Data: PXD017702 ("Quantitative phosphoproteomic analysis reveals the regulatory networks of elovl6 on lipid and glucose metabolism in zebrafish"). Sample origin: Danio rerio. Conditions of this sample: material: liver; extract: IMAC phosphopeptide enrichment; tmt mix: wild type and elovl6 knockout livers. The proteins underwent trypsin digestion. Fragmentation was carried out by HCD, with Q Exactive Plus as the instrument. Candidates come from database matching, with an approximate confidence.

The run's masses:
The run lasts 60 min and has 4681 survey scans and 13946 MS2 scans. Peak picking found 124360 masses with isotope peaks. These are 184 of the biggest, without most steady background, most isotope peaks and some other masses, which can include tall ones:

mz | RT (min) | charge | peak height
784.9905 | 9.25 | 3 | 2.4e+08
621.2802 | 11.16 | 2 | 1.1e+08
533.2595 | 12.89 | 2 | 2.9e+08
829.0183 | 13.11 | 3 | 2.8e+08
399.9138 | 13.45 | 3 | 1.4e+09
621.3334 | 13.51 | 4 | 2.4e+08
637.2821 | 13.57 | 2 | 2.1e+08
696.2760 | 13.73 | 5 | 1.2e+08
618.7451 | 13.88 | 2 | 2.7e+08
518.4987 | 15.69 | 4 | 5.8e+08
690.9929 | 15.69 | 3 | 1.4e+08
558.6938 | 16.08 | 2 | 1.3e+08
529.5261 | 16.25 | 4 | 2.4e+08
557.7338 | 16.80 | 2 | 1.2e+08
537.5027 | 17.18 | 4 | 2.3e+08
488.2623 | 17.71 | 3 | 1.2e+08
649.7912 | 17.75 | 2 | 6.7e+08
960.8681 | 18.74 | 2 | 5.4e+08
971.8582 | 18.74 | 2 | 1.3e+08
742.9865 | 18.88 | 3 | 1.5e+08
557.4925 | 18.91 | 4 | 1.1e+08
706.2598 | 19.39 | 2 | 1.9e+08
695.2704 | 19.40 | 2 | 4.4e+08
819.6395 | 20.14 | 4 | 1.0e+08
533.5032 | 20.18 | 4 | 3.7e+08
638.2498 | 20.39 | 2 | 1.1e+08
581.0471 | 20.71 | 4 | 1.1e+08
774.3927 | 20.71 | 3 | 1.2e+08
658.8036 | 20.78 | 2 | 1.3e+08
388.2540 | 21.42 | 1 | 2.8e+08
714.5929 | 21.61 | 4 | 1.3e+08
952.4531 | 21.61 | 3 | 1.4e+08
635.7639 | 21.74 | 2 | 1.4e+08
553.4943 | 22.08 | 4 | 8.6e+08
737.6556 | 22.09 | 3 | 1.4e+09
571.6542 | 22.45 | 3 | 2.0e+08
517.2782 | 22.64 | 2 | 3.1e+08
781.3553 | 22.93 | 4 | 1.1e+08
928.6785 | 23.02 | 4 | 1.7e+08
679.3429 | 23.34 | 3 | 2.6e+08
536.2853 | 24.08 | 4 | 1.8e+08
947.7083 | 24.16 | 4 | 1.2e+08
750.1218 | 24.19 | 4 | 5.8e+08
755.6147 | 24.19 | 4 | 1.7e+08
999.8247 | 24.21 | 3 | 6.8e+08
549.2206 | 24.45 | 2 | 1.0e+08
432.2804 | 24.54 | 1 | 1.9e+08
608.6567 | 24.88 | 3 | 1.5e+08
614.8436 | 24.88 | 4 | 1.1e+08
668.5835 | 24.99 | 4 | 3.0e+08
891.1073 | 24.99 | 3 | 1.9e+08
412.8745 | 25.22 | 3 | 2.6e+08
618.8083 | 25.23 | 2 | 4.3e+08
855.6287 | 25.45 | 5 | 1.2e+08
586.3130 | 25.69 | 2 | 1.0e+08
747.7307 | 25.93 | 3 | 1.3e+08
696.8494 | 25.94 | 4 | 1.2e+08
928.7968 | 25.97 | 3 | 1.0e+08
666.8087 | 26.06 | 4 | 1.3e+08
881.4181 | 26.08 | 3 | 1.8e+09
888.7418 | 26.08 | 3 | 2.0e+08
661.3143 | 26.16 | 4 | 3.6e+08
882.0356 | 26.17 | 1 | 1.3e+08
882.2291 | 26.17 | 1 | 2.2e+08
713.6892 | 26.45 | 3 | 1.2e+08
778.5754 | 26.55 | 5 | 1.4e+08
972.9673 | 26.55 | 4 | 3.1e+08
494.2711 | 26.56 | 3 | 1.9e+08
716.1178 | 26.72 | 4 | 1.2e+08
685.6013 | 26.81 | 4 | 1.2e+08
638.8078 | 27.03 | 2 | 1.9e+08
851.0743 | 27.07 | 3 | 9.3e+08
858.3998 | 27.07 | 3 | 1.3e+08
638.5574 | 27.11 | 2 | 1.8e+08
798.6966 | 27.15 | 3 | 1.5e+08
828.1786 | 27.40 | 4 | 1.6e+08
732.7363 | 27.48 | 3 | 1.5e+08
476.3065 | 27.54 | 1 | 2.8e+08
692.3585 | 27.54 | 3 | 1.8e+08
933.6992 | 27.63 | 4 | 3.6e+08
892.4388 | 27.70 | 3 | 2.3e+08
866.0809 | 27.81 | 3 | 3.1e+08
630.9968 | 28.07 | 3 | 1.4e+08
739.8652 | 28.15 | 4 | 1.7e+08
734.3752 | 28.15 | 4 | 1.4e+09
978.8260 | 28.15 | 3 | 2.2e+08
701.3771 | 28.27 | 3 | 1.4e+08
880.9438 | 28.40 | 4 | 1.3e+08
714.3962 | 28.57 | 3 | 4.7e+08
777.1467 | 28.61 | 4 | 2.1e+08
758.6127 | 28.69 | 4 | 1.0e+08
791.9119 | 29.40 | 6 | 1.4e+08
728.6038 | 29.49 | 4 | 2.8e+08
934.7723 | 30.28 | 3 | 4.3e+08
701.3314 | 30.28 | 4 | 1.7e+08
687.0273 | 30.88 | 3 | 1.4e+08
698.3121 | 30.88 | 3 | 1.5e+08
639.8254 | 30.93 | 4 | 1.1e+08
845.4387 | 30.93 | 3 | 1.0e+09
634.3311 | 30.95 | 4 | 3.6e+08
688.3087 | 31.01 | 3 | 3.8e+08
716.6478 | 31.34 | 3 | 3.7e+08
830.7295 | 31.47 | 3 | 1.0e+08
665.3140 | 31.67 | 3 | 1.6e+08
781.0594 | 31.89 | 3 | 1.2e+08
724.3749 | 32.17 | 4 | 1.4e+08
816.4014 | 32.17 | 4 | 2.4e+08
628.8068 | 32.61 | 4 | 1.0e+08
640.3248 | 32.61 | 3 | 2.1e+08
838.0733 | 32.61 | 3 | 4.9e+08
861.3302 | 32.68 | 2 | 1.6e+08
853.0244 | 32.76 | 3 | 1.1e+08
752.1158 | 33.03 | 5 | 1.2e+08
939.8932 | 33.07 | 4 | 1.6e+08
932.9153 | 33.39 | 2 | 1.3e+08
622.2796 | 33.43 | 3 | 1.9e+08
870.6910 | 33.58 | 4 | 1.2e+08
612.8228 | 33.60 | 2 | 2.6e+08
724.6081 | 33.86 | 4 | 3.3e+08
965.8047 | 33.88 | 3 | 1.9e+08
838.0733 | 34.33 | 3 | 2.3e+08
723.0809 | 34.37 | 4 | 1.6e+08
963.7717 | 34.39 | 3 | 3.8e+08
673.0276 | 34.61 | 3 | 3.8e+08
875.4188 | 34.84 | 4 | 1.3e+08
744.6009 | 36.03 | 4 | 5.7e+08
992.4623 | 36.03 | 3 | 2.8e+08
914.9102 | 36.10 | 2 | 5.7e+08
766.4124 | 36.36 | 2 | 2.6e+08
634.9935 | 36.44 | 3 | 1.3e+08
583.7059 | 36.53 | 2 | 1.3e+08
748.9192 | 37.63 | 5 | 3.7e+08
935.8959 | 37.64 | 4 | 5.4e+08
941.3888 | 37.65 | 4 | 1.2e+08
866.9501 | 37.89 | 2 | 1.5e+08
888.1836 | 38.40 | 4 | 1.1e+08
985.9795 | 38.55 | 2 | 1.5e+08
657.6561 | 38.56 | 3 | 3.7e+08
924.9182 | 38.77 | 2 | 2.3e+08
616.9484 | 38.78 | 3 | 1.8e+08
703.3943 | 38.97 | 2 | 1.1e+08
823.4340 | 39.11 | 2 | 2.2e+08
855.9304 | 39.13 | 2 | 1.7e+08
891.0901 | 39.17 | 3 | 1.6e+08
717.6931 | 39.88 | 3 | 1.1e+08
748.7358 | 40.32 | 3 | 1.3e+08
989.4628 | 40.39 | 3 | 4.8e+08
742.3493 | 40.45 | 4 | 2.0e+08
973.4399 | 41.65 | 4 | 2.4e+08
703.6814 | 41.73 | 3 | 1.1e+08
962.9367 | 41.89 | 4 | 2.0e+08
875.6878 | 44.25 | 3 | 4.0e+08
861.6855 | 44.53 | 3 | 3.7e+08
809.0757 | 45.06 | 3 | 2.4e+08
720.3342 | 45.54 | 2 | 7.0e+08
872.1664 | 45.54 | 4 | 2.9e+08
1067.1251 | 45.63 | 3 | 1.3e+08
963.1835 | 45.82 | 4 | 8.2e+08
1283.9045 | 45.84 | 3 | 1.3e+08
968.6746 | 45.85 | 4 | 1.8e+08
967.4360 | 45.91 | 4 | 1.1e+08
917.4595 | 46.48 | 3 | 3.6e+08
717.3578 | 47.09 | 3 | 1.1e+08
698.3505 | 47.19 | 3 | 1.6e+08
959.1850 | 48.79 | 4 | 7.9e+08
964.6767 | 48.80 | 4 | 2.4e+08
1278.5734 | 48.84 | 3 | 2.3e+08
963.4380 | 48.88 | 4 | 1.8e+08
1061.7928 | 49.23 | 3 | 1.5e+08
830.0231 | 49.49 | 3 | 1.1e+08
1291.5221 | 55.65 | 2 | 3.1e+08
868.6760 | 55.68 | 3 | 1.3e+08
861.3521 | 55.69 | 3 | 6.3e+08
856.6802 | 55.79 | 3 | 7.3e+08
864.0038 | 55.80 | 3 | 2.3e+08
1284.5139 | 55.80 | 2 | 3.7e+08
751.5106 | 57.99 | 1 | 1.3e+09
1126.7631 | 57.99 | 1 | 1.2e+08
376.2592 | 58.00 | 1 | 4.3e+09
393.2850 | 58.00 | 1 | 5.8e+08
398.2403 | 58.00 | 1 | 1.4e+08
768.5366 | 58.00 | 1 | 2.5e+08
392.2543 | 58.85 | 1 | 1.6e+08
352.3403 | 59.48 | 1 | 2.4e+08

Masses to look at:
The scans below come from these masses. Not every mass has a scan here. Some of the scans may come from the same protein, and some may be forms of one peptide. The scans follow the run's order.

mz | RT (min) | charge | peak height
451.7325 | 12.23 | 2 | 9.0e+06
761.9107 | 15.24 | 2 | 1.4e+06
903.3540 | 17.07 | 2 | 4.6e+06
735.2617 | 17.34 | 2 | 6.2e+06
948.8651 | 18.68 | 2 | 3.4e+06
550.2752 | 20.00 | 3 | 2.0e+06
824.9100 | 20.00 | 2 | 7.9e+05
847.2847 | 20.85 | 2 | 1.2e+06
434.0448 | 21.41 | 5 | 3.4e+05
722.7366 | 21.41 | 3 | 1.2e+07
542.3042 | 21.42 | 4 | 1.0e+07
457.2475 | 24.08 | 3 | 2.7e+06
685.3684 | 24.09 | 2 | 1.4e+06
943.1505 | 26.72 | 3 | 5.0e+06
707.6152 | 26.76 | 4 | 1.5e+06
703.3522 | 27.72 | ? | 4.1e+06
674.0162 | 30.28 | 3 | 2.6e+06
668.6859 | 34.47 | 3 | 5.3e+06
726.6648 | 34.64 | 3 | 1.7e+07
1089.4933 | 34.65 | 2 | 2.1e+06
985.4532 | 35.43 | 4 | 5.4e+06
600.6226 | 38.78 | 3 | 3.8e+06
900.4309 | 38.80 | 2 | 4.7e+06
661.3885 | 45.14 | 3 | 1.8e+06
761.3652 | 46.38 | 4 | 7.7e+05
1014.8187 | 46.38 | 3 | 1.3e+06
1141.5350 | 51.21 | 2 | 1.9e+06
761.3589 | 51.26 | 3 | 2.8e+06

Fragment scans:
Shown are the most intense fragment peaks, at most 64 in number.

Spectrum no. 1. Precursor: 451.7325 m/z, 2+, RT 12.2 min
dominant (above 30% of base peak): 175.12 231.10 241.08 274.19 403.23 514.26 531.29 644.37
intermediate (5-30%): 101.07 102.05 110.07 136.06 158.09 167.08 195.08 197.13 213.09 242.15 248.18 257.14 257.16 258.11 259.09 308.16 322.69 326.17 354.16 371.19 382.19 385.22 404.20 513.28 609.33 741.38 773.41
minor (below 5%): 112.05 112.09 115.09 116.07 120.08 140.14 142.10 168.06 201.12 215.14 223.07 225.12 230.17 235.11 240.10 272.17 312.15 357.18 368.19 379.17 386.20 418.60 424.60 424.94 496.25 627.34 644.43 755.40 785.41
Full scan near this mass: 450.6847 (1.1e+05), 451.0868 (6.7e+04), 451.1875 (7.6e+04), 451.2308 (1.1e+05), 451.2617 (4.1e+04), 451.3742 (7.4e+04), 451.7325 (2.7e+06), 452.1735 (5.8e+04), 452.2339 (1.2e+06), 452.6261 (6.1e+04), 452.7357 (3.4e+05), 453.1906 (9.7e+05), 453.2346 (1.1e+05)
Ions assigned:
175.12: y1
403.23: y3
531.29: y4
644.37: y5
322.69: y5++
773.41: y6
259.09: b2
158.09: y1-NH3
385.22: y3-H2O
386.20: y3-NH3
513.28: y4-H2O
514.26: y4-NH3
257.14: y4-H2O++
627.34: y5-NH3
755.40: y6-H2O
241.08: b2-H2O
354.16: b3-H2O
102.05: a1
231.10: a2
242.15: LQ internal
357.18: LQD internal
371.19: ELQ internal
101.07: imm. Q
112.09: imm. R-NH3
Sequences that fit: {"[Acetyl]-SELQDLR": "50%", "[Acetyl]-SELDQLR": "10%", "something else": "40%"}
These differ by one swap of neighbours.

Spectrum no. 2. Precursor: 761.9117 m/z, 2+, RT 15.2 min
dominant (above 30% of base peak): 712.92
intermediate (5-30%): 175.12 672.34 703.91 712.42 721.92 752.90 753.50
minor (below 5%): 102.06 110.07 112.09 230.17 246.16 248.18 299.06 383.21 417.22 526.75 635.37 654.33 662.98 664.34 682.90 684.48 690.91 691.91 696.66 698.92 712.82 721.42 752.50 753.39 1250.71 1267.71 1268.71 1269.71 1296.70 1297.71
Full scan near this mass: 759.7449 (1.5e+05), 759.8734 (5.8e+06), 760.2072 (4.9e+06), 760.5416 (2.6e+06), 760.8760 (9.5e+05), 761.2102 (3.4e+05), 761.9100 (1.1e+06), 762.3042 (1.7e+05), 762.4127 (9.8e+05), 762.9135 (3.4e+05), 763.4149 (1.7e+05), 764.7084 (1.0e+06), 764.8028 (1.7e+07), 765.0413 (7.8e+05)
Ions assigned:
175.12: y1
417.22: y4
672.34: y7
684.48: b2
654.33: y7-H2O
753.50: b3-H3PO4
1250.71: b9-H3PO4
712.92: precursor-H3PO4++
752.90: precursor-H2O++
753.39: precursor-NH3++
112.09: imm. R-NH3
230.17: tag ion
Sequences that fit: {"[TMT6plex]-PK[TMT6plex]S[Phospho]PGTGANR": "55%", "something else": "45%"}

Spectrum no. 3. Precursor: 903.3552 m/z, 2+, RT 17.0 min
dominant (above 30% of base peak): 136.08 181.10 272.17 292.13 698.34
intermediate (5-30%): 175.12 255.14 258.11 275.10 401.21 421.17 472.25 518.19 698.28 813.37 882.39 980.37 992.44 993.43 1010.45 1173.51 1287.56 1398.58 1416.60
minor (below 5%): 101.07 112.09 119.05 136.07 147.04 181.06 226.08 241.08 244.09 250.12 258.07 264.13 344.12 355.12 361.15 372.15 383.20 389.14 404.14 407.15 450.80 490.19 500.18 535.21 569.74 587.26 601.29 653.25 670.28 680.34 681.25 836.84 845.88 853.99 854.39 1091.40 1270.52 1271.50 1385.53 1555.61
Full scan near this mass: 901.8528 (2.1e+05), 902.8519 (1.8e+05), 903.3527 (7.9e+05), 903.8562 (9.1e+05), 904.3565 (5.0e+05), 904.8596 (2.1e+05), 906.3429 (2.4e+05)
Ions assigned: -
Sequences that fit: none found

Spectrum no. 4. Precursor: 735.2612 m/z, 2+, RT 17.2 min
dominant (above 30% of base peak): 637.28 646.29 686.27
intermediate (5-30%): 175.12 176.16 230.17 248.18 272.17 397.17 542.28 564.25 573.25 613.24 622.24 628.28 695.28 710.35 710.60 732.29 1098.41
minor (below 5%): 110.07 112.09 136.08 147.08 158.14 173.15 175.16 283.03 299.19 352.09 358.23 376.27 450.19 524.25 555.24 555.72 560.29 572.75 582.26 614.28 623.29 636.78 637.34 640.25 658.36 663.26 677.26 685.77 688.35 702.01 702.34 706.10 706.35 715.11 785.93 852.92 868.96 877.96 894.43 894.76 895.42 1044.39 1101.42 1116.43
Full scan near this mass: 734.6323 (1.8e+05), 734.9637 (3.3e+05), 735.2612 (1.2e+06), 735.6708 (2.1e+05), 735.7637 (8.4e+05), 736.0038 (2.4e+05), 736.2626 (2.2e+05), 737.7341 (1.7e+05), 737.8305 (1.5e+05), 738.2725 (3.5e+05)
Ions assigned:
175.12: y1
272.17: y2
397.17: b1
640.25: b3
732.29: y6-H3PO4
542.28: b3-H3PO4
622.24: b3-H2O
686.27: precursor-H3PO4++
112.09: imm. R-NH3
230.17: tag ion
Sequences that fit: {"[TMT6plex]-S[Phospho]DQS[Phospho]M[Oxidation]DEPR": "30%", "something else": "70%"}

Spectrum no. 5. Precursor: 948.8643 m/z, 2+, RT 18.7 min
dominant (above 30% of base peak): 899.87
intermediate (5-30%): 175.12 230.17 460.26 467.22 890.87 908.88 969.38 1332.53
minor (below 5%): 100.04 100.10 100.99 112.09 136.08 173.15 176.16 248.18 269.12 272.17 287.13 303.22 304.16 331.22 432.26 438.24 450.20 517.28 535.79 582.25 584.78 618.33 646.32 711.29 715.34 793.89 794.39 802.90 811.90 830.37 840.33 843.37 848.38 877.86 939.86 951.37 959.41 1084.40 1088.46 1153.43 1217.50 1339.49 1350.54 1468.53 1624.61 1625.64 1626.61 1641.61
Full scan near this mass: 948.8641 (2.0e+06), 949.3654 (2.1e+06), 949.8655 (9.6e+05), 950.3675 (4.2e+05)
Ions assigned:
175.12: y1
304.16: y2
467.22: y3
582.25: y4
711.29: y5
840.33: y6
969.38: y7
1084.40: y8
331.22: b1
460.26: b2
517.28: b3
646.32: b4
287.13: y2-NH3
450.20: y3-NH3
951.37: y7-H2O
1153.43: y9-H3PO4
1339.49: y11-H3PO4
1468.53: y12-H3PO4
715.34: b5-H3PO4
830.37: b6-H3PO4
959.41: b7-H3PO4
1088.46: b8-H3PO4
1217.50: b9-H3PO4
1332.53: b10-H3PO4
303.22: a1
432.26: a2
618.33: a4
899.87: precursor-H3PO4++
939.86: precursor-H2O++
112.09: imm. R-NH3
136.08: imm. Y
230.17: tag ion
Sequences that fit: {"[TMT6plex]-TEGES[Phospho]DEEEDYER": "99%"}

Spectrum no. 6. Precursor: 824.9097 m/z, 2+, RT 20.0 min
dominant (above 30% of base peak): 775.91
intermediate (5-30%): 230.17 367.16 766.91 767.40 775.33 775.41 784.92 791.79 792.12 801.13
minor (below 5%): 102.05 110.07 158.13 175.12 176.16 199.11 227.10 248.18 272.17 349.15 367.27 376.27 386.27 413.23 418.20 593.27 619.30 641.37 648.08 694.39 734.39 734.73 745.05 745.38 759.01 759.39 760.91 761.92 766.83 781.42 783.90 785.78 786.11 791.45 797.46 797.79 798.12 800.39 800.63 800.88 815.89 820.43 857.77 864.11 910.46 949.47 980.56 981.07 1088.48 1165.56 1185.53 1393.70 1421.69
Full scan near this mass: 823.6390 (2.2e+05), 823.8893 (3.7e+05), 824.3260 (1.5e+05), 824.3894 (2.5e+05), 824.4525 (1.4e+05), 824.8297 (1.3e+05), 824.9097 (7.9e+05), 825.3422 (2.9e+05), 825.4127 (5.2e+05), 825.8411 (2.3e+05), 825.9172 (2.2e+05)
Ions assigned:
376.27: y1
694.39: y5
781.42: y6
910.46: y7
386.27: b1
1165.56: y9-H3PO4
641.37: b3-H3PO4
775.91: precursor-H3PO4++
815.89: precursor-H2O++
102.05: imm. E
230.17: tag ion
Sequences that fit: {"[TMT6plex]-RWS[Phospho]ESGSSSK[TMT6plex]": "99%"}

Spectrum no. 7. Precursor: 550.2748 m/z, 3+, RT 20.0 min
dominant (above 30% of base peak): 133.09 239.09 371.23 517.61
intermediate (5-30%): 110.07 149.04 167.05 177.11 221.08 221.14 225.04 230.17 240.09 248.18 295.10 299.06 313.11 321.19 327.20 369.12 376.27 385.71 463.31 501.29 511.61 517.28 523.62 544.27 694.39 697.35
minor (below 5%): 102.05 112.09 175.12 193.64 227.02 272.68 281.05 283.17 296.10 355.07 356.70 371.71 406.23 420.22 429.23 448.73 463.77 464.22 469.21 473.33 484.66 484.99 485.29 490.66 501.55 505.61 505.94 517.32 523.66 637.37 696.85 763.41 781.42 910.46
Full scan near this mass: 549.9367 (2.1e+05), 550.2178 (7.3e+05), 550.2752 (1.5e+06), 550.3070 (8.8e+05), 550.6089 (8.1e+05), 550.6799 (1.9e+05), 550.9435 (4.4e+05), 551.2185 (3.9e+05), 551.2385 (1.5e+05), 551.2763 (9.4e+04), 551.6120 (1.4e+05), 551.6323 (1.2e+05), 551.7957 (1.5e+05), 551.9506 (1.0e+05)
The same neutral mass as scan 6, at another charge and at about the same time. Shared peaks include that scan's y1, y5, y6 and y7.
Ions assigned:
376.27: y1
463.31: y2
637.37: y4
694.39: y5
781.42: y6
910.46: y7
193.64: b1++
763.41: y6-H2O
321.19: b3-H3PO4++
385.71: b4-H3PO4++
429.23: b5-H3PO4++
469.21: b5-H2O++
517.61: precursor-H3PO4+++
544.27: precursor-H2O+++
102.05: imm. E
112.09: imm. R-NH3
230.17: tag ion
Sequences that fit: {"[TMT6plex]-RWS[Phospho]ESGSSSK[TMT6plex]": "99%"}

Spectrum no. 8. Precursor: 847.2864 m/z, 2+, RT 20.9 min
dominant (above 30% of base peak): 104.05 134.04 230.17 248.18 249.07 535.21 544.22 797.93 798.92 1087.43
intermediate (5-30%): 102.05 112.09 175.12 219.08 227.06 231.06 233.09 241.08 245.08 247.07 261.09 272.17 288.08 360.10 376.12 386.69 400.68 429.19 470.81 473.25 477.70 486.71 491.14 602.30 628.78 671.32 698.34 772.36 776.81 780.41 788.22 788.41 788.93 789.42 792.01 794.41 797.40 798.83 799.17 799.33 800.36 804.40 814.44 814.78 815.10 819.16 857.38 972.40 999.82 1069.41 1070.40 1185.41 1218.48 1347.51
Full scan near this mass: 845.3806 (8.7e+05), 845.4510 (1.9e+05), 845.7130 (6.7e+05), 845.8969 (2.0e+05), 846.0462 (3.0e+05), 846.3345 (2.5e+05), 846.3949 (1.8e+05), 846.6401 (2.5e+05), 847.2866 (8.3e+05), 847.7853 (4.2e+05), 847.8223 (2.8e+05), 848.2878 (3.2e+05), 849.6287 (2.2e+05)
Ions assigned:
134.04: y1
249.07: y2
473.25: b3
602.30: b4
1185.41: b9
231.06: y2-H2O
360.10: y3-H2O
491.14: y4-H2O
671.32: b5-H3PO4
800.36: b6-H3PO4
857.38: b7-H3PO4
972.40: b8-H3PO4
1087.43: b9-H3PO4
1218.48: b10-H3PO4
1347.51: b11-H3PO4
288.08: GDD internal
376.12: DME internal
102.05: imm. E
104.05: imm. M
230.17: tag ion
Sequences that fit: {"[TMT6plex]-GGEES[Phospho]EGDDMEDD": "99%"}

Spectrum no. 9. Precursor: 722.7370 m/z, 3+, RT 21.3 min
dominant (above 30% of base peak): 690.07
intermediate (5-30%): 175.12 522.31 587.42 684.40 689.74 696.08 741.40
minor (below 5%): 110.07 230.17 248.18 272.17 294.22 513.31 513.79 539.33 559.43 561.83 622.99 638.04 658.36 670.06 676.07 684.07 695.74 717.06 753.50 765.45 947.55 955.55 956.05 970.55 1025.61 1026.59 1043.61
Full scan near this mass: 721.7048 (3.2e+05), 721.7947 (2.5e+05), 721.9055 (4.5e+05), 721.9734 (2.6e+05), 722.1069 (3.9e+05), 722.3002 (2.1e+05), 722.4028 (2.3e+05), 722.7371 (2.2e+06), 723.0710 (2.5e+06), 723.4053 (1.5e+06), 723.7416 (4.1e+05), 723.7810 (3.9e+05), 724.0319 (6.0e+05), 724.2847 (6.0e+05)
Ions assigned:
175.12: y1
539.33: y5
1043.61: y10
522.31: y10++
658.36: y14++
587.42: b1
294.22: b1++
513.79: y10-NH3++
741.40: y16-H3PO4++
753.50: b3-H3PO4
1025.61: b7-H3PO4
513.31: b7-H3PO4++
561.83: b8-H3PO4++
765.45: b12-H3PO4++
947.55: b16-H3PO4++
559.43: a1
690.07: precursor-H3PO4+++
717.06: precursor-NH3+++
230.17: tag ion
Sequences that fit: {"[TMT6plex]-K[TMT6plex]PS[Phospho]GGSAPPPGRPPAVR": "85%", "something else": "15%"}

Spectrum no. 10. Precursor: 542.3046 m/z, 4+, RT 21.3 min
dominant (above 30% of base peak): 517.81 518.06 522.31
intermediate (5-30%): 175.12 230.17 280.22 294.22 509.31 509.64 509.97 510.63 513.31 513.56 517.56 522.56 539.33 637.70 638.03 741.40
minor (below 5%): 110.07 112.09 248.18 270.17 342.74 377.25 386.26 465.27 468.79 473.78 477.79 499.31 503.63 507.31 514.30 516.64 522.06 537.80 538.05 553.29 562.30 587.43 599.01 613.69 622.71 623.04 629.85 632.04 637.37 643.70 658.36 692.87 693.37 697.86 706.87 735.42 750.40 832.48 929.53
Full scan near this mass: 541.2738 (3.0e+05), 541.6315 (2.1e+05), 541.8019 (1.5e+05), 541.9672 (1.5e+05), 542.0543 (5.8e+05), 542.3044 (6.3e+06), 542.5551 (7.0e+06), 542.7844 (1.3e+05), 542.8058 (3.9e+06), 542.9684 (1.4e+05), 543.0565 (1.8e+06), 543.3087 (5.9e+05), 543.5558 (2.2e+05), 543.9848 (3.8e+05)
Same neutral mass as scan 9, in a different charge state and at about the same time. Shared peaks include that scan's b1, b1++, y1, y5, y10++ and y14++.
Ions assigned:
175.12: y1
539.33: y5
270.17: y5++
473.78: y9++
522.31: y10++
629.85: y13++
658.36: y14++
587.43: b1
294.22: b1++
342.74: b2++
562.30: b7++
735.42: y7-NH3
832.48: y8-NH3
929.53: y9-NH3
465.27: y9-NH3++
692.87: y15-H3PO4++
741.40: y16-H3PO4++
377.25: b3-H3PO4++
477.79: b6-H3PO4++
513.31: b7-H3PO4++
553.29: b7-H2O++
517.81: precursor-H3PO4++++
537.80: precursor-H2O++++
538.05: precursor-NH3++++
112.09: imm. R-NH3
230.17: tag ion
518.06: precursor-H3PO4++++ isotope
693.37: y15-H3PO4++ isotope
Sequences that fit: {"[TMT6plex]-K[TMT6plex]PS[Phospho]GGSAPPPGRPPAVR": "98%"}

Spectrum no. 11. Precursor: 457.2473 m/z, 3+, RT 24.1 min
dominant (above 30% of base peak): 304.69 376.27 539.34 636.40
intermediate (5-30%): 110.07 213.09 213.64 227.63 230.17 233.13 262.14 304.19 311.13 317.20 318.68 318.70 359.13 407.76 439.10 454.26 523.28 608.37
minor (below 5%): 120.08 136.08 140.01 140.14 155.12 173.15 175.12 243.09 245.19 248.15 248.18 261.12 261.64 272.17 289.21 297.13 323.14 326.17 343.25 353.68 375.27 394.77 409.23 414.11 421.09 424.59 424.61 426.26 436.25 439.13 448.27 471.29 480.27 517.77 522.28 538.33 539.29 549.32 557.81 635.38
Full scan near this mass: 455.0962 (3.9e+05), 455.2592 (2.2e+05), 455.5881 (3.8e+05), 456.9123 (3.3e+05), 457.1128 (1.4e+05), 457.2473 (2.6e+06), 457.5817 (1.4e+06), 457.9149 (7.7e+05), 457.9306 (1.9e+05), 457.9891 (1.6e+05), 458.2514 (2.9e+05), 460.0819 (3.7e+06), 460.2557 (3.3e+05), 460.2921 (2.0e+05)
Ions assigned:
376.27: y1
539.34: y2
636.40: y3
318.70: y3++
317.20: b1
454.26: b2
227.63: b2++
311.13: b3++
436.25: b2-H2O
523.28: b3-H3PO4
262.14: b3-H3PO4++
318.68: b4-H3PO4++
289.21: a1
426.26: a2
424.59: precursor-H3PO4+++
233.13: PY-CO internal
261.12: PY internal
110.07: imm. H
136.08: imm. Y
230.17: tag ion
Sequences that fit: {"[TMT6plex]-SHS[Phospho]LPYK[TMT6plex]": "99%"}

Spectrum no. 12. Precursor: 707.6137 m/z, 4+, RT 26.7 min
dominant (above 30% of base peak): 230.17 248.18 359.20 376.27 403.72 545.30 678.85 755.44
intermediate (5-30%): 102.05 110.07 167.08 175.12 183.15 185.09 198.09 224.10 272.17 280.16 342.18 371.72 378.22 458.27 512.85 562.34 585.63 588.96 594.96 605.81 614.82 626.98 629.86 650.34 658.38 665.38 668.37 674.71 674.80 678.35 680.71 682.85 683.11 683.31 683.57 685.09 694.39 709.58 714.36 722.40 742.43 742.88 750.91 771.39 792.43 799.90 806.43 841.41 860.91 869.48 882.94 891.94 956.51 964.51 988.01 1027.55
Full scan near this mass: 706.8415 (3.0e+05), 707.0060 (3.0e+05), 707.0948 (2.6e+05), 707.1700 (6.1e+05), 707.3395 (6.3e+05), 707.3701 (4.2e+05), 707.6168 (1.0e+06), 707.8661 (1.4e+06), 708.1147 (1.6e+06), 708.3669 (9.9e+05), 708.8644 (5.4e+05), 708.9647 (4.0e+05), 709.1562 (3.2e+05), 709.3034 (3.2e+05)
Ions assigned:
175.12: y1
359.20: y3
458.27: y4
545.30: y5
658.38: y6
755.44: y7
378.22: y7++
869.48: y8
956.51: y9
1027.55: y10
614.82: b7++
650.34: b8++
678.85: b9++
714.36: b10++
742.88: b11++
771.39: b12++
799.90: b13++
342.18: y3-NH3
605.81: b7-H2O++
629.86: b9-H3PO4++
665.38: b10-H3PO4++
722.40: b12-H3PO4++
750.91: b13-H3PO4++
841.41: b14-H2O++
891.94: b15-H2O++
988.01: b18-H3PO4++
683.11: precursor-H3PO4++++
167.08: PS-H2O internal
185.09: PS internal
230.17: tag ion
Sequences that fit: {"[TMT6plex]-SK[TMT6plex]SQS[Phospho]TAAGAGGGTTASNPISVPSR": "35%", "[TMT6plex]-SK[TMT6plex]S[Phospho]QSTAAGAGGGTTASNPISVPSR": "30%", "[TMT6plex]-S[Phospho]K[TMT6plex]SQSTAAGAGGGTTASNPISVPSR": "15%", "[TMT6plex]-SK[TMT6plex]SQST[Phospho]AAGAGGGTTASNPISVPSR": "15%"}
Too few site-determining ions to place the modification firmly.

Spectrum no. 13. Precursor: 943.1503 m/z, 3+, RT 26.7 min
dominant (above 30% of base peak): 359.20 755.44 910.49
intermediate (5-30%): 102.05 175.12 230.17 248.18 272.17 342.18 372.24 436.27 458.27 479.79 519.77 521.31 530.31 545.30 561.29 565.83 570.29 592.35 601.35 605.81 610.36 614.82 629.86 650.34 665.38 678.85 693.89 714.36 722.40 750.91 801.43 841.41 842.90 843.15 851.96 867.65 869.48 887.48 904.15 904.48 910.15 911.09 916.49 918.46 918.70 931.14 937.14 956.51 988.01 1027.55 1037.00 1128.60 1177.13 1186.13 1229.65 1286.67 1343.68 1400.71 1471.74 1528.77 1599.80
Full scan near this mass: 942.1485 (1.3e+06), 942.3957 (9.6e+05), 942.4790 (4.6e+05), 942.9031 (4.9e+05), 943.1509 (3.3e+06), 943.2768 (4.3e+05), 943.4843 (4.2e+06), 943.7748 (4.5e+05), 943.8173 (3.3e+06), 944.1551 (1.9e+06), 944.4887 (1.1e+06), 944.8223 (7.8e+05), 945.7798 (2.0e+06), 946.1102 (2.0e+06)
Ions assigned:
175.12: y1
359.20: y3
458.27: y4
545.30: y5
755.44: y7
869.48: y8
956.51: y9
1027.55: y10
1128.60: y11
1229.65: y12
1286.67: y13
1343.68: y14
1400.71: y15
1471.74: y16
1528.77: y17
1599.80: y18
614.82: b7++
650.34: b8++
678.85: b9++
714.36: b10++
1037.00: b18++
342.18: y3-NH3
372.24: b3-H3PO4++
436.27: b4-H3PO4++
479.79: b5-H3PO4++
519.77: b5-H2O++
530.31: b6-H3PO4++
570.29: b6-H2O++
565.83: b7-H3PO4++
605.81: b7-H2O++
601.35: b8-H3PO4++
629.86: b9-H3PO4++
665.38: b10-H3PO4++
693.89: b11-H3PO4++
722.40: b12-H3PO4++
750.91: b13-H3PO4++
801.43: b14-H3PO4++
841.41: b14-H2O++
851.96: b15-H3PO4++
887.48: b16-H3PO4++
988.01: b18-H3PO4++
1186.13: b22-H3PO4++
910.49: precursor-H3PO4+++
937.14: precursor-H2O+++
230.17: tag ion
Sequences that fit: {"[TMT6plex]-S[Phospho]K[TMT6plex]SQSTAAGAGGGTTASNPISVPSR": "85%", "[TMT6plex]-SK[TMT6plex]S[Phospho]QSTAAGAGGGTTASNPISVPSR": "15%"}
Too few site-determining ions to place the modification firmly.

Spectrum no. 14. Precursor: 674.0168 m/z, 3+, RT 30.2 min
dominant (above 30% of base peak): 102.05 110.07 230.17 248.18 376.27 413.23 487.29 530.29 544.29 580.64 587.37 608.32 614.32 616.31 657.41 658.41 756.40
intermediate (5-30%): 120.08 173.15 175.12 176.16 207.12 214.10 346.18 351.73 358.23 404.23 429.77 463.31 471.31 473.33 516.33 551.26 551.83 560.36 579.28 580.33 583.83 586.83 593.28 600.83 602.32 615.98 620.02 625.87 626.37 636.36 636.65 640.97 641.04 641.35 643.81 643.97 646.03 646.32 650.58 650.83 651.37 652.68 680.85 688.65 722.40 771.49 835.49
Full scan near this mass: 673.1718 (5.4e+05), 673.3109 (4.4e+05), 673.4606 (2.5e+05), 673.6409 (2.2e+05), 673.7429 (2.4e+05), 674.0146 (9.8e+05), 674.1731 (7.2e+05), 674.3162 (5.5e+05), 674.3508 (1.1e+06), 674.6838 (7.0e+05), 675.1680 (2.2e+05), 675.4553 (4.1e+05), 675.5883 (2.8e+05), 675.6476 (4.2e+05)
Ions assigned:
376.27: y1
580.33: y3
651.37: y4
722.40: y5
835.49: y6
583.83: y9++
358.23: b1
471.31: b2
593.28: b8++
516.33: y3-CH4SO
587.37: y4-CH4SO
658.41: y5-CH4SO
771.49: y6-CH4SO
551.83: y9-CH4SO++
756.40: b5-H3PO4
544.29: b8-H3PO4++
600.83: b9-H3PO4++
641.35: precursor-H3PO4+++
652.68: precursor-CH4SO+++
110.07: imm. H
230.17: tag ion
Sequences that fit: {"[TMT6plex]-QISDT[Phospho]PPHIAAGM[Oxidation]K[TMT6plex]": "65%", "[TMT6plex]-QIS[Phospho]DTPPHIAAGM[Oxidation]K[TMT6plex]": "35%"}
Too few site-determining ions to place the modification firmly.

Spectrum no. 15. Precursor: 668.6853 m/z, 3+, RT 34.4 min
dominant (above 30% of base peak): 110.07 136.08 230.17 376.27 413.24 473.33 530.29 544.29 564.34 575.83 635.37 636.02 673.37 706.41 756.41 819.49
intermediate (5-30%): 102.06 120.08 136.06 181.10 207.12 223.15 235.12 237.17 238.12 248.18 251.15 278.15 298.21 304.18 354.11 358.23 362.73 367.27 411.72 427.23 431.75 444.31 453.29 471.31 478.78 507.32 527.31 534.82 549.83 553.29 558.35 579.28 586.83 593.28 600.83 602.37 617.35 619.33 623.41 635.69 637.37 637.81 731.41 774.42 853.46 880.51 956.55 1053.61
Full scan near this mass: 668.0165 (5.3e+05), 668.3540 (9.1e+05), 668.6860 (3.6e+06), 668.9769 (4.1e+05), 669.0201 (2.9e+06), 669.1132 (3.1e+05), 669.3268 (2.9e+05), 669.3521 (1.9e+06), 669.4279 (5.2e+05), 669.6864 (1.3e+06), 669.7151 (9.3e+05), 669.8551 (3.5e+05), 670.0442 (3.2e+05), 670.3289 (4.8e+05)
Ions assigned:
376.27: y1
507.32: y2
564.34: y3
635.37: y4
706.41: y5
819.49: y6
956.55: y7
478.78: y7++
1053.61: y8
527.31: y8++
575.83: y9++
358.23: b1
471.31: b2
558.35: b3
673.37: b4
593.28: b8++
617.35: y10-H3PO4++
756.41: b5-H3PO4
853.46: b6-H3PO4
544.29: b8-H3PO4++
600.83: b9-H3PO4++
636.02: precursor-H3PO4+++
207.12: PH-CO internal
223.15: HI-CO internal
235.12: PH internal
251.15: HI internal
110.07: imm. H
230.17: tag ion
Sequences that fit: {"[TMT6plex]-QISDT[Phospho]PPHIAAGMK[TMT6plex]": "99%"}

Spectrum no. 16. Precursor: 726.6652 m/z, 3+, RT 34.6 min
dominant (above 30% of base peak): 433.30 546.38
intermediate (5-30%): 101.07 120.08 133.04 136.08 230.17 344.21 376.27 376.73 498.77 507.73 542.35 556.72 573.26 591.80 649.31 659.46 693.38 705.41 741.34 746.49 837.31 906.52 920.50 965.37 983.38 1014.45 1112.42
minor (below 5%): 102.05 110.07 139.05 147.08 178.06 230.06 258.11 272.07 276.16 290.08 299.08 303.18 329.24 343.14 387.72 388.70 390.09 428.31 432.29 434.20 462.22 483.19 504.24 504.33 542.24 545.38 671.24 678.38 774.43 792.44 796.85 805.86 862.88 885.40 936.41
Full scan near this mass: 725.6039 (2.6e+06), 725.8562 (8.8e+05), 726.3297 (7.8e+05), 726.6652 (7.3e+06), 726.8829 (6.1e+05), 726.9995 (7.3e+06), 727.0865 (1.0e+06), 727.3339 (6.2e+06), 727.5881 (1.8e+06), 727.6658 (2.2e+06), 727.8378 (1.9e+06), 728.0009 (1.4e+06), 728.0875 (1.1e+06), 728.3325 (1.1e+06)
Ions assigned:
376.27: y1
433.30: y2
546.38: y3
659.46: y4
746.49: y5
906.52: y6
344.21: b1
504.24: b2
671.24: b3
983.38: b6
1112.42: b7
573.26: b3-H3PO4
837.31: b5-H2O
885.40: b6-H3PO4
965.37: b6-H2O
1014.45: b7-H3PO4
258.11: QE internal
272.07: EC[Carbamidomethyl]-H2O internal
290.08: EC[Carbamidomethyl] internal
101.07: imm. Q
102.05: imm. E
133.04: imm. C(cam)
230.17: tag ion
Sequences that fit: {"[TMT6plex]-NC[Carbamidomethyl]S[Phospho]PSQEC[Carbamidomethyl]C[Carbamidomethyl]SLLGK[TMT6plex]": "99%"}

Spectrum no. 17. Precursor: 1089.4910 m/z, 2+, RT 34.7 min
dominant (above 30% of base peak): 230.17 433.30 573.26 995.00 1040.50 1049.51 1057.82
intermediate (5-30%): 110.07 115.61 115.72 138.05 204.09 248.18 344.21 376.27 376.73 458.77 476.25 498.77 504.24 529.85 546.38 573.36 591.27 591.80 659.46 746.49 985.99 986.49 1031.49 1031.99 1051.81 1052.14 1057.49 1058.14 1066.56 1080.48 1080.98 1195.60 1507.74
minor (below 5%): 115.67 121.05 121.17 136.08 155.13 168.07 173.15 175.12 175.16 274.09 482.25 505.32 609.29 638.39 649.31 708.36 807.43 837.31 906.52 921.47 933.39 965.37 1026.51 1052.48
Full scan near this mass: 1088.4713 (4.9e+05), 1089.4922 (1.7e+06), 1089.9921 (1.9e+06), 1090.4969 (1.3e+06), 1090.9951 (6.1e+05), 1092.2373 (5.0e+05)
Same neutral mass as scan 16, at another charge and at about the same time. Recurring here: scan 16's b1, b2, y1, y2, y3, y4, y5 and y6.
Ions assigned:
376.27: y1
433.30: y2
546.38: y3
659.46: y4
746.49: y5
906.52: y6
1066.56: y7
1195.60: y8
1507.74: y11
344.21: b1
504.24: b2
573.26: b3-H3PO4
837.31: b5-H2O
965.37: b6-H2O
476.25: a2
1040.50: precursor-H3PO4++
1080.48: precursor-H2O++
1080.98: precursor-NH3++
230.17: tag ion
Sequences that fit: {"[TMT6plex]-NC[Carbamidomethyl]S[Phospho]PSQEC[Carbamidomethyl]C[Carbamidomethyl]SLLGK[TMT6plex]": "99%"}

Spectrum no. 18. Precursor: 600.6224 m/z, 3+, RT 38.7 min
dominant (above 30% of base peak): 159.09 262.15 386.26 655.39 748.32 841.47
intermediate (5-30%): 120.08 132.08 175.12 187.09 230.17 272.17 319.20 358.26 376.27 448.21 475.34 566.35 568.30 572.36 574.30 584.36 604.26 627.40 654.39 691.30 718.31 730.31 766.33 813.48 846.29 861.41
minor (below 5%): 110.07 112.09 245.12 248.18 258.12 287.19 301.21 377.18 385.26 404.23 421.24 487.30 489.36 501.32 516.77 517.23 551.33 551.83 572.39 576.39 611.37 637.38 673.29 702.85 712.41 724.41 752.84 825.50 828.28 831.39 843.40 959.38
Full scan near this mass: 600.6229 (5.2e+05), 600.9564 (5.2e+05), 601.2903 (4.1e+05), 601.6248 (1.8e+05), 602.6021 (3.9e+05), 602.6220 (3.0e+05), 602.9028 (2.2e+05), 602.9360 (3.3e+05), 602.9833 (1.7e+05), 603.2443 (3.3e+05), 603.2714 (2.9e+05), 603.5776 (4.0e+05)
Ions assigned:
175.12: y1
262.15: y2
377.18: y3
448.21: y4
846.29: y8
959.38: y9
287.19: b1
386.26: b2
584.36: b4
655.39: b5
841.47: b6
245.12: y2-NH3
517.23: y5-H3PO4
604.26: y6-H3PO4
691.30: y7-H3PO4
748.32: y8-H3PO4
828.28: y8-H2O
861.41: y9-H3PO4
566.35: b4-H2O
637.38: b5-H2O
358.26: a2
627.40: a5
813.48: a6
258.12: AW internal
112.09: imm. R-NH3
159.09: imm. W
230.17: tag ion
Sequences that fit: {"[TMT6plex]-GVPTAWIGSSS[Phospho]ADSR": "85%", "[TMT6plex]-GVPTAWIGSS[Phospho]SADSR": "15%"}
Too few site-determining ions to place the modification firmly.

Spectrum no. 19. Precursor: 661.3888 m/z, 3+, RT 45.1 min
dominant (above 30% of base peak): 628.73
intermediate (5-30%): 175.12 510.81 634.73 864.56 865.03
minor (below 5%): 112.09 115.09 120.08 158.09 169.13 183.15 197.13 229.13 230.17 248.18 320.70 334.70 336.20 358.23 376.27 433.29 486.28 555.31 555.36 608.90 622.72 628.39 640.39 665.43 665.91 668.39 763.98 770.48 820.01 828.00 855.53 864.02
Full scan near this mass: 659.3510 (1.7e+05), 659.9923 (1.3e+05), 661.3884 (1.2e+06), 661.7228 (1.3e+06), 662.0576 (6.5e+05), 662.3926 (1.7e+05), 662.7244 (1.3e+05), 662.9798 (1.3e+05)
Ions assigned:
175.12: y1
555.36: y5
864.56: y8
608.90: y11++
665.43: y12++
358.23: b1
486.28: b2
158.09: y1-NH3
229.13: y2-NH3
763.98: y14-H3PO4++
555.31: b3-H3PO4
668.39: b4-H3PO4
510.81: b7-H3PO4++
770.48: b12-H3PO4++
820.01: b13-H3PO4++
855.53: b14-H3PO4++
628.73: precursor-H3PO4+++
169.13: PV-CO internal
197.13: PV internal
112.09: imm. R-NH3
230.17: tag ion
Sequences that fit: {"[TMT6plex]-QQS[Phospho]LPVRPVIPLVAR": "99%"}

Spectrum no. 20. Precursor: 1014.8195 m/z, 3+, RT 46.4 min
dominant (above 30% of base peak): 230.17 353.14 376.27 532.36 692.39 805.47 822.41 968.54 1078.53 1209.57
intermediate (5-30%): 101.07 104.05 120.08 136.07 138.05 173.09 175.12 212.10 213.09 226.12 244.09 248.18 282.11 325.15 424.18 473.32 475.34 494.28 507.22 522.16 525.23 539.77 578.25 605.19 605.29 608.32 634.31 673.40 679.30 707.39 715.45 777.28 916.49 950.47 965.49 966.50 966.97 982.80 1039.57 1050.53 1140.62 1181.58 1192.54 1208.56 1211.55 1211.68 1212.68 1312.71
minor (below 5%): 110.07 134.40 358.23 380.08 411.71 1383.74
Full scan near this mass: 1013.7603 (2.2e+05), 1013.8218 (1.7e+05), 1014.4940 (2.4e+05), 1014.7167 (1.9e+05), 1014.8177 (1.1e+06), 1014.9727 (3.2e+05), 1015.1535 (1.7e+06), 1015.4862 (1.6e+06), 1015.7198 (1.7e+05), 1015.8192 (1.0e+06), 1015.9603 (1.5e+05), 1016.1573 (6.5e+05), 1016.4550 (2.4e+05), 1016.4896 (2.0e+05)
Ions assigned:
376.27: y1
475.34: y2
532.36: y3
692.39: y4
805.47: y5
968.54: y6
1039.57: y7
1140.62: y8
1312.71: y10
1383.74: y11
494.28: b2
608.32: b3
707.39: b4
822.41: b5
950.47: b6
1078.53: b7
1209.57: b8
1192.54: b8-NH3
1050.53: a7
1181.58: a8
173.09: AT internal
213.09: PD internal
244.09: DQ internal
380.08: PDS[Phospho] internal
522.16: PDS[Phospho]AA internal
101.07: imm. Q
104.05: imm. M
136.07: imm. Y
230.17: tag ion
Sequences that fit: {"[TMT6plex]-TYNVDQQMPDS[Phospho]AATATAYLC[Carbamidomethyl]GVK[TMT6plex]": "98%"}

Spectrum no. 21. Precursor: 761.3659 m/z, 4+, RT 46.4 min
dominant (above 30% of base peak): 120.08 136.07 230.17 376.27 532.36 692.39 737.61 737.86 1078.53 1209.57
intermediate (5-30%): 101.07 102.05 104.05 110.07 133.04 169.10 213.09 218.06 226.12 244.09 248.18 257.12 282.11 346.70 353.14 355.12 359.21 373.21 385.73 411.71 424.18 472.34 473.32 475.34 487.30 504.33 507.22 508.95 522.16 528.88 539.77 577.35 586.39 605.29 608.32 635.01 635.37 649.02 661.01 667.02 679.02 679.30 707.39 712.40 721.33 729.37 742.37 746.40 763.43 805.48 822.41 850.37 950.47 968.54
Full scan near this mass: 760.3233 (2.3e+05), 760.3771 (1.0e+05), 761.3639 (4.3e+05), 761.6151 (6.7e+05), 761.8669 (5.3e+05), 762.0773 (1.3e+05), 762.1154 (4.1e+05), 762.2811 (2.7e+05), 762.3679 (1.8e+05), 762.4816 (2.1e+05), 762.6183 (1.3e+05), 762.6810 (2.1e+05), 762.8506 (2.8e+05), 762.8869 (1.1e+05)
The same neutral mass as scan 20, in a different charge state and at about the same time. Recurring here: scan 20's b7, b8, y1, y2, y3, y4, y5 and y6.
Ions assigned:
376.27: y1
475.34: y2
532.36: y3
692.39: y4
346.70: y4++
805.48: y5
968.54: y6
608.32: b3
707.39: b4
822.41: b5
950.47: b6
1078.53: b7
1209.57: b8
213.09: PD internal
218.06: C[Carbamidomethyl]G internal
244.09: DQ internal
257.12: QQ internal
522.16: PDS[Phospho]AA internal
101.07: imm. Q
104.05: imm. M
133.04: imm. C(cam)
136.07: imm. Y
230.17: tag ion
Sequences that fit: {"[TMT6plex]-TYNVDQQMPDS[Phospho]AATATAYLC[Carbamidomethyl]GVK[TMT6plex]": "55%", "[TMT6plex]-TYNVDQQMPDSAAT[Phospho]ATAYLC[Carbamidomethyl]GVK[TMT6plex]": "20%", "[TMT6plex]-TYNVDQQMPDSAATAT[Phospho]AYLC[Carbamidomethyl]GVK[TMT6plex]": "20%"}
Too few site-determining ions to place the modification firmly.

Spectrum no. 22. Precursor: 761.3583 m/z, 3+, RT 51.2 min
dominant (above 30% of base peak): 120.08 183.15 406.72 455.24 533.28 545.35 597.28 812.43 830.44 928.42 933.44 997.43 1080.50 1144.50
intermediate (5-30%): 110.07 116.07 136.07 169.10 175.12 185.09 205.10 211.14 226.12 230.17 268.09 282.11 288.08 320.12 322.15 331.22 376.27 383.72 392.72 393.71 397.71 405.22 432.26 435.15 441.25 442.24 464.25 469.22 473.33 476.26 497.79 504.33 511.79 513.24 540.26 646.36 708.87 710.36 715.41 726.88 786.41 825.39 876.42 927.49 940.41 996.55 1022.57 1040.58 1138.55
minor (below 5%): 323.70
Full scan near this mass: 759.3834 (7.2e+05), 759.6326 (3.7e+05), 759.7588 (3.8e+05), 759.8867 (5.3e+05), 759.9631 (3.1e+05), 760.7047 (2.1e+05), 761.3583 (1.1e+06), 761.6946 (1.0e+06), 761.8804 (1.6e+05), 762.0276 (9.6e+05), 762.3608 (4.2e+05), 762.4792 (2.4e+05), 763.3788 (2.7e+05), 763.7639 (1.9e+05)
Ions assigned:
175.12: y1
322.15: y2
469.22: y3
540.26: y4
597.28: y5
710.36: y6
825.39: y7
940.41: y8
997.43: y9
1144.50: y10
331.22: b1
432.26: b2
545.35: b3
928.42: b6
1138.55: b8
405.22: y3-CH4SO
476.26: y4-CH4SO
533.28: y5-CH4SO
876.42: y8-CH4SO
933.44: y9-CH4SO
1080.50: y10-CH4SO
715.41: b5-H3PO4
830.44: b6-H3PO4
927.49: b7-H3PO4
1040.58: b8-H3PO4
288.08: GDD internal
320.12: FGD internal
435.15: FGDD internal
120.08: imm. F
230.17: tag ion
Sequences that fit: {"[TMT6plex]-TTLTS[Phospho]DPIFGDDLGAFM[Oxidation]R": "85%", "[TMT6plex]-TTLT[Phospho]SDPIFGDDLGAFM[Oxidation]R": "10%"}
Too few site-determining ions to place the modification firmly.

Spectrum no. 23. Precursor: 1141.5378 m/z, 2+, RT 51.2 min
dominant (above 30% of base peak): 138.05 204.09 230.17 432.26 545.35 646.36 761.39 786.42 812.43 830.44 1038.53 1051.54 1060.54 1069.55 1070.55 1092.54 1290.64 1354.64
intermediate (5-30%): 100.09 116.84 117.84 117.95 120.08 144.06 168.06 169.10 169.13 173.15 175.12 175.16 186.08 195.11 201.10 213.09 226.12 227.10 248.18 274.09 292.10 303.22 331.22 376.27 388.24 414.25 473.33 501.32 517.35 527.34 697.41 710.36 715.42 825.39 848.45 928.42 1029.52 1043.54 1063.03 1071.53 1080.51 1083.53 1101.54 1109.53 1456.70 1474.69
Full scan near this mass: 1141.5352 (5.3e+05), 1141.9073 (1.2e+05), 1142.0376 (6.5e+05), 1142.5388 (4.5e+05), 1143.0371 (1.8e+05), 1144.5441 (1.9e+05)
The same neutral mass as scan 22, in a different charge state and at about the same time. Recurring here: scan 22's b1, b2, b3, b6, y1, y6 and y7.
Ions assigned:
175.12: y1
710.36: y6
825.39: y7
1354.64: y12
331.22: b1
432.26: b2
545.35: b3
928.42: b6
761.39: y7-CH4SO
1080.51: y10-CH4SO
1290.64: y12-CH4SO
414.25: b2-H2O
527.34: b3-H2O
715.42: b5-H3PO4
830.44: b6-H3PO4
303.22: a1
517.35: a3
1092.54: precursor-H3PO4++
1109.53: precursor-CH4SO++
120.08: imm. F
230.17: tag ion
Sequences that fit: {"[TMT6plex]-TTLTS[Phospho]DPIFGDDLGAFM[Oxidation]R": "65%", "[TMT6plex]-TTLT[Phospho]SDPIFGDDLGAFM[Oxidation]R": "20%"}
Too few site-determining ions to place the modification firmly.

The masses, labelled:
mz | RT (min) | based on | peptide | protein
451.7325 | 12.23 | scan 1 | [Acetyl]-SELQDLR (only a guess) | -
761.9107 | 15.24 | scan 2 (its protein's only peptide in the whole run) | [TMT6plex]-PK[TMT6plex]S[Phospho]PGTGANR (uncertain) | psme3ip1, if the peptide is right (rests on one peptide)
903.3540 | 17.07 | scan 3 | not assigned | -
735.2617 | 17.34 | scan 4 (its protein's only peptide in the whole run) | [TMT6plex]-S[Phospho]DQS[Phospho]M[Oxidation]DEPR (only a guess) | NACHT, LRR and PYD domains-containing protein 3-like isoform X1 (A0AC58JCQ0), if the peptide is right (rests on one peptide)
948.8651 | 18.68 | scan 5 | [TMT6plex]-TEGES[Phospho]DEEEDYER | rbm17
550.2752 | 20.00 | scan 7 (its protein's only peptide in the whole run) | [TMT6plex]-RWS[Phospho]ESGSSSK[TMT6plex] | mtus1a (rests on one peptide)
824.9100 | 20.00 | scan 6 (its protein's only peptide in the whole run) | [TMT6plex]-RWS[Phospho]ESGSSSK[TMT6plex] | mtus1a (rests on one peptide)
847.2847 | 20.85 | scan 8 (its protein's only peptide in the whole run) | [TMT6plex]-GGEES[Phospho]EGDDMEDD | purba (rests on one peptide)
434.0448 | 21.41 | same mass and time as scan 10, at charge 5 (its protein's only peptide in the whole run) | [TMT6plex]-K[TMT6plex]PS[Phospho]GGSAPPPGRPPAVR | dnm2b (rests on one peptide)
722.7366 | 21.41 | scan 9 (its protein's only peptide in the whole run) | [TMT6plex]-K[TMT6plex]PS[Phospho]GGSAPPPGRPPAVR | dnm2b (rests on one peptide)
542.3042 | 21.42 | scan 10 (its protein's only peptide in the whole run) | [TMT6plex]-K[TMT6plex]PS[Phospho]GGSAPPPGRPPAVR | dnm2b (rests on one peptide)
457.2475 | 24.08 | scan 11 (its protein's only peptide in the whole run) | [TMT6plex]-SHS[Phospho]LPYK[TMT6plex] | tmpoa (rests on one peptide)
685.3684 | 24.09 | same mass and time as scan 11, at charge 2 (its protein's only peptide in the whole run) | [TMT6plex]-SHS[Phospho]LPYK[TMT6plex] | tmpoa (rests on one peptide)
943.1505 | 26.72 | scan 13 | [TMT6plex]-S[Phospho]K[TMT6plex]SQSTAAGAGGGTTASNPISVPSR (site uncertain) | si:ch73-335l21.1
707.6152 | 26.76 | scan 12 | [TMT6plex]-SK[TMT6plex]SQS[Phospho]TAAGAGGGTTASNPISVPSR (site uncertain) | si:ch73-335l21.1
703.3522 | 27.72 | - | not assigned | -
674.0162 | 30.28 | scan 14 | [TMT6plex]-QISDT[Phospho]PPHIAAGM[Oxidation]K[TMT6plex] (site uncertain) | rbm17
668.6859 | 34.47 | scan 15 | [TMT6plex]-QISDT[Phospho]PPHIAAGMK[TMT6plex] | rbm17
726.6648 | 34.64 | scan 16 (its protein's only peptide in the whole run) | [TMT6plex]-NC[Carbamidomethyl]S[Phospho]PSQEC[Carbamidomethyl]C[Carbamidomethyl]SLLGK[TMT6plex] | itpk1b (rests on one peptide)
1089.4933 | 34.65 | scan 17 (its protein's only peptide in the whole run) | [TMT6plex]-NC[Carbamidomethyl]S[Phospho]PSQEC[Carbamidomethyl]C[Carbamidomethyl]SLLGK[TMT6plex] | itpk1b (rests on one peptide)
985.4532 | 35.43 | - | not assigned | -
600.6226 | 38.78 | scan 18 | [TMT6plex]-GVPTAWIGSSS[Phospho]ADSR (site uncertain) | si:ch73-335l21.1
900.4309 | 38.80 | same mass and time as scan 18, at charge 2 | [TMT6plex]-GVPTAWIGSSS[Phospho]ADSR (site uncertain) | si:ch73-335l21.1
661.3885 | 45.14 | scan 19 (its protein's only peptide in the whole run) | [TMT6plex]-QQS[Phospho]LPVRPVIPLVAR | tbc1d22b (rests on one peptide)
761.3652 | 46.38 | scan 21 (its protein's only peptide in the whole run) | [TMT6plex]-TYNVDQQMPDS[Phospho]AATATAYLC[Carbamidomethyl]GVK[TMT6plex] (site uncertain) | alpi.2 (rests on one peptide)
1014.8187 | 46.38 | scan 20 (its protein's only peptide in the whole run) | [TMT6plex]-TYNVDQQMPDS[Phospho]AATATAYLC[Carbamidomethyl]GVK[TMT6plex] | alpi.2 (rests on one peptide)
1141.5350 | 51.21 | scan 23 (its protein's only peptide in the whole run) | [TMT6plex]-TTLTS[Phospho]DPIFGDDLGAFM[Oxidation]R (site uncertain) | fga (rests on one peptide)
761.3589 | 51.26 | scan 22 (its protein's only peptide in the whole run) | [TMT6plex]-TTLTS[Phospho]DPIFGDDLGAFM[Oxidation]R (site uncertain) | fga (rests on one peptide)

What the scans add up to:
- Scans 5, 14 and 15: 2 peptides of Splicing factor 45 (rbm17, A0A8M2BC07). These scans cover residues 67-80 and 159-171 of its 419 residues.
- Scans 12, 13 and 18: 2 peptides of Insulin receptor substrate 1-B isoform X1 (si:ch73-335l21.1, A0A8M9QHL3). These scans cover residues 246-270 and 670-684 of its 1249 residues.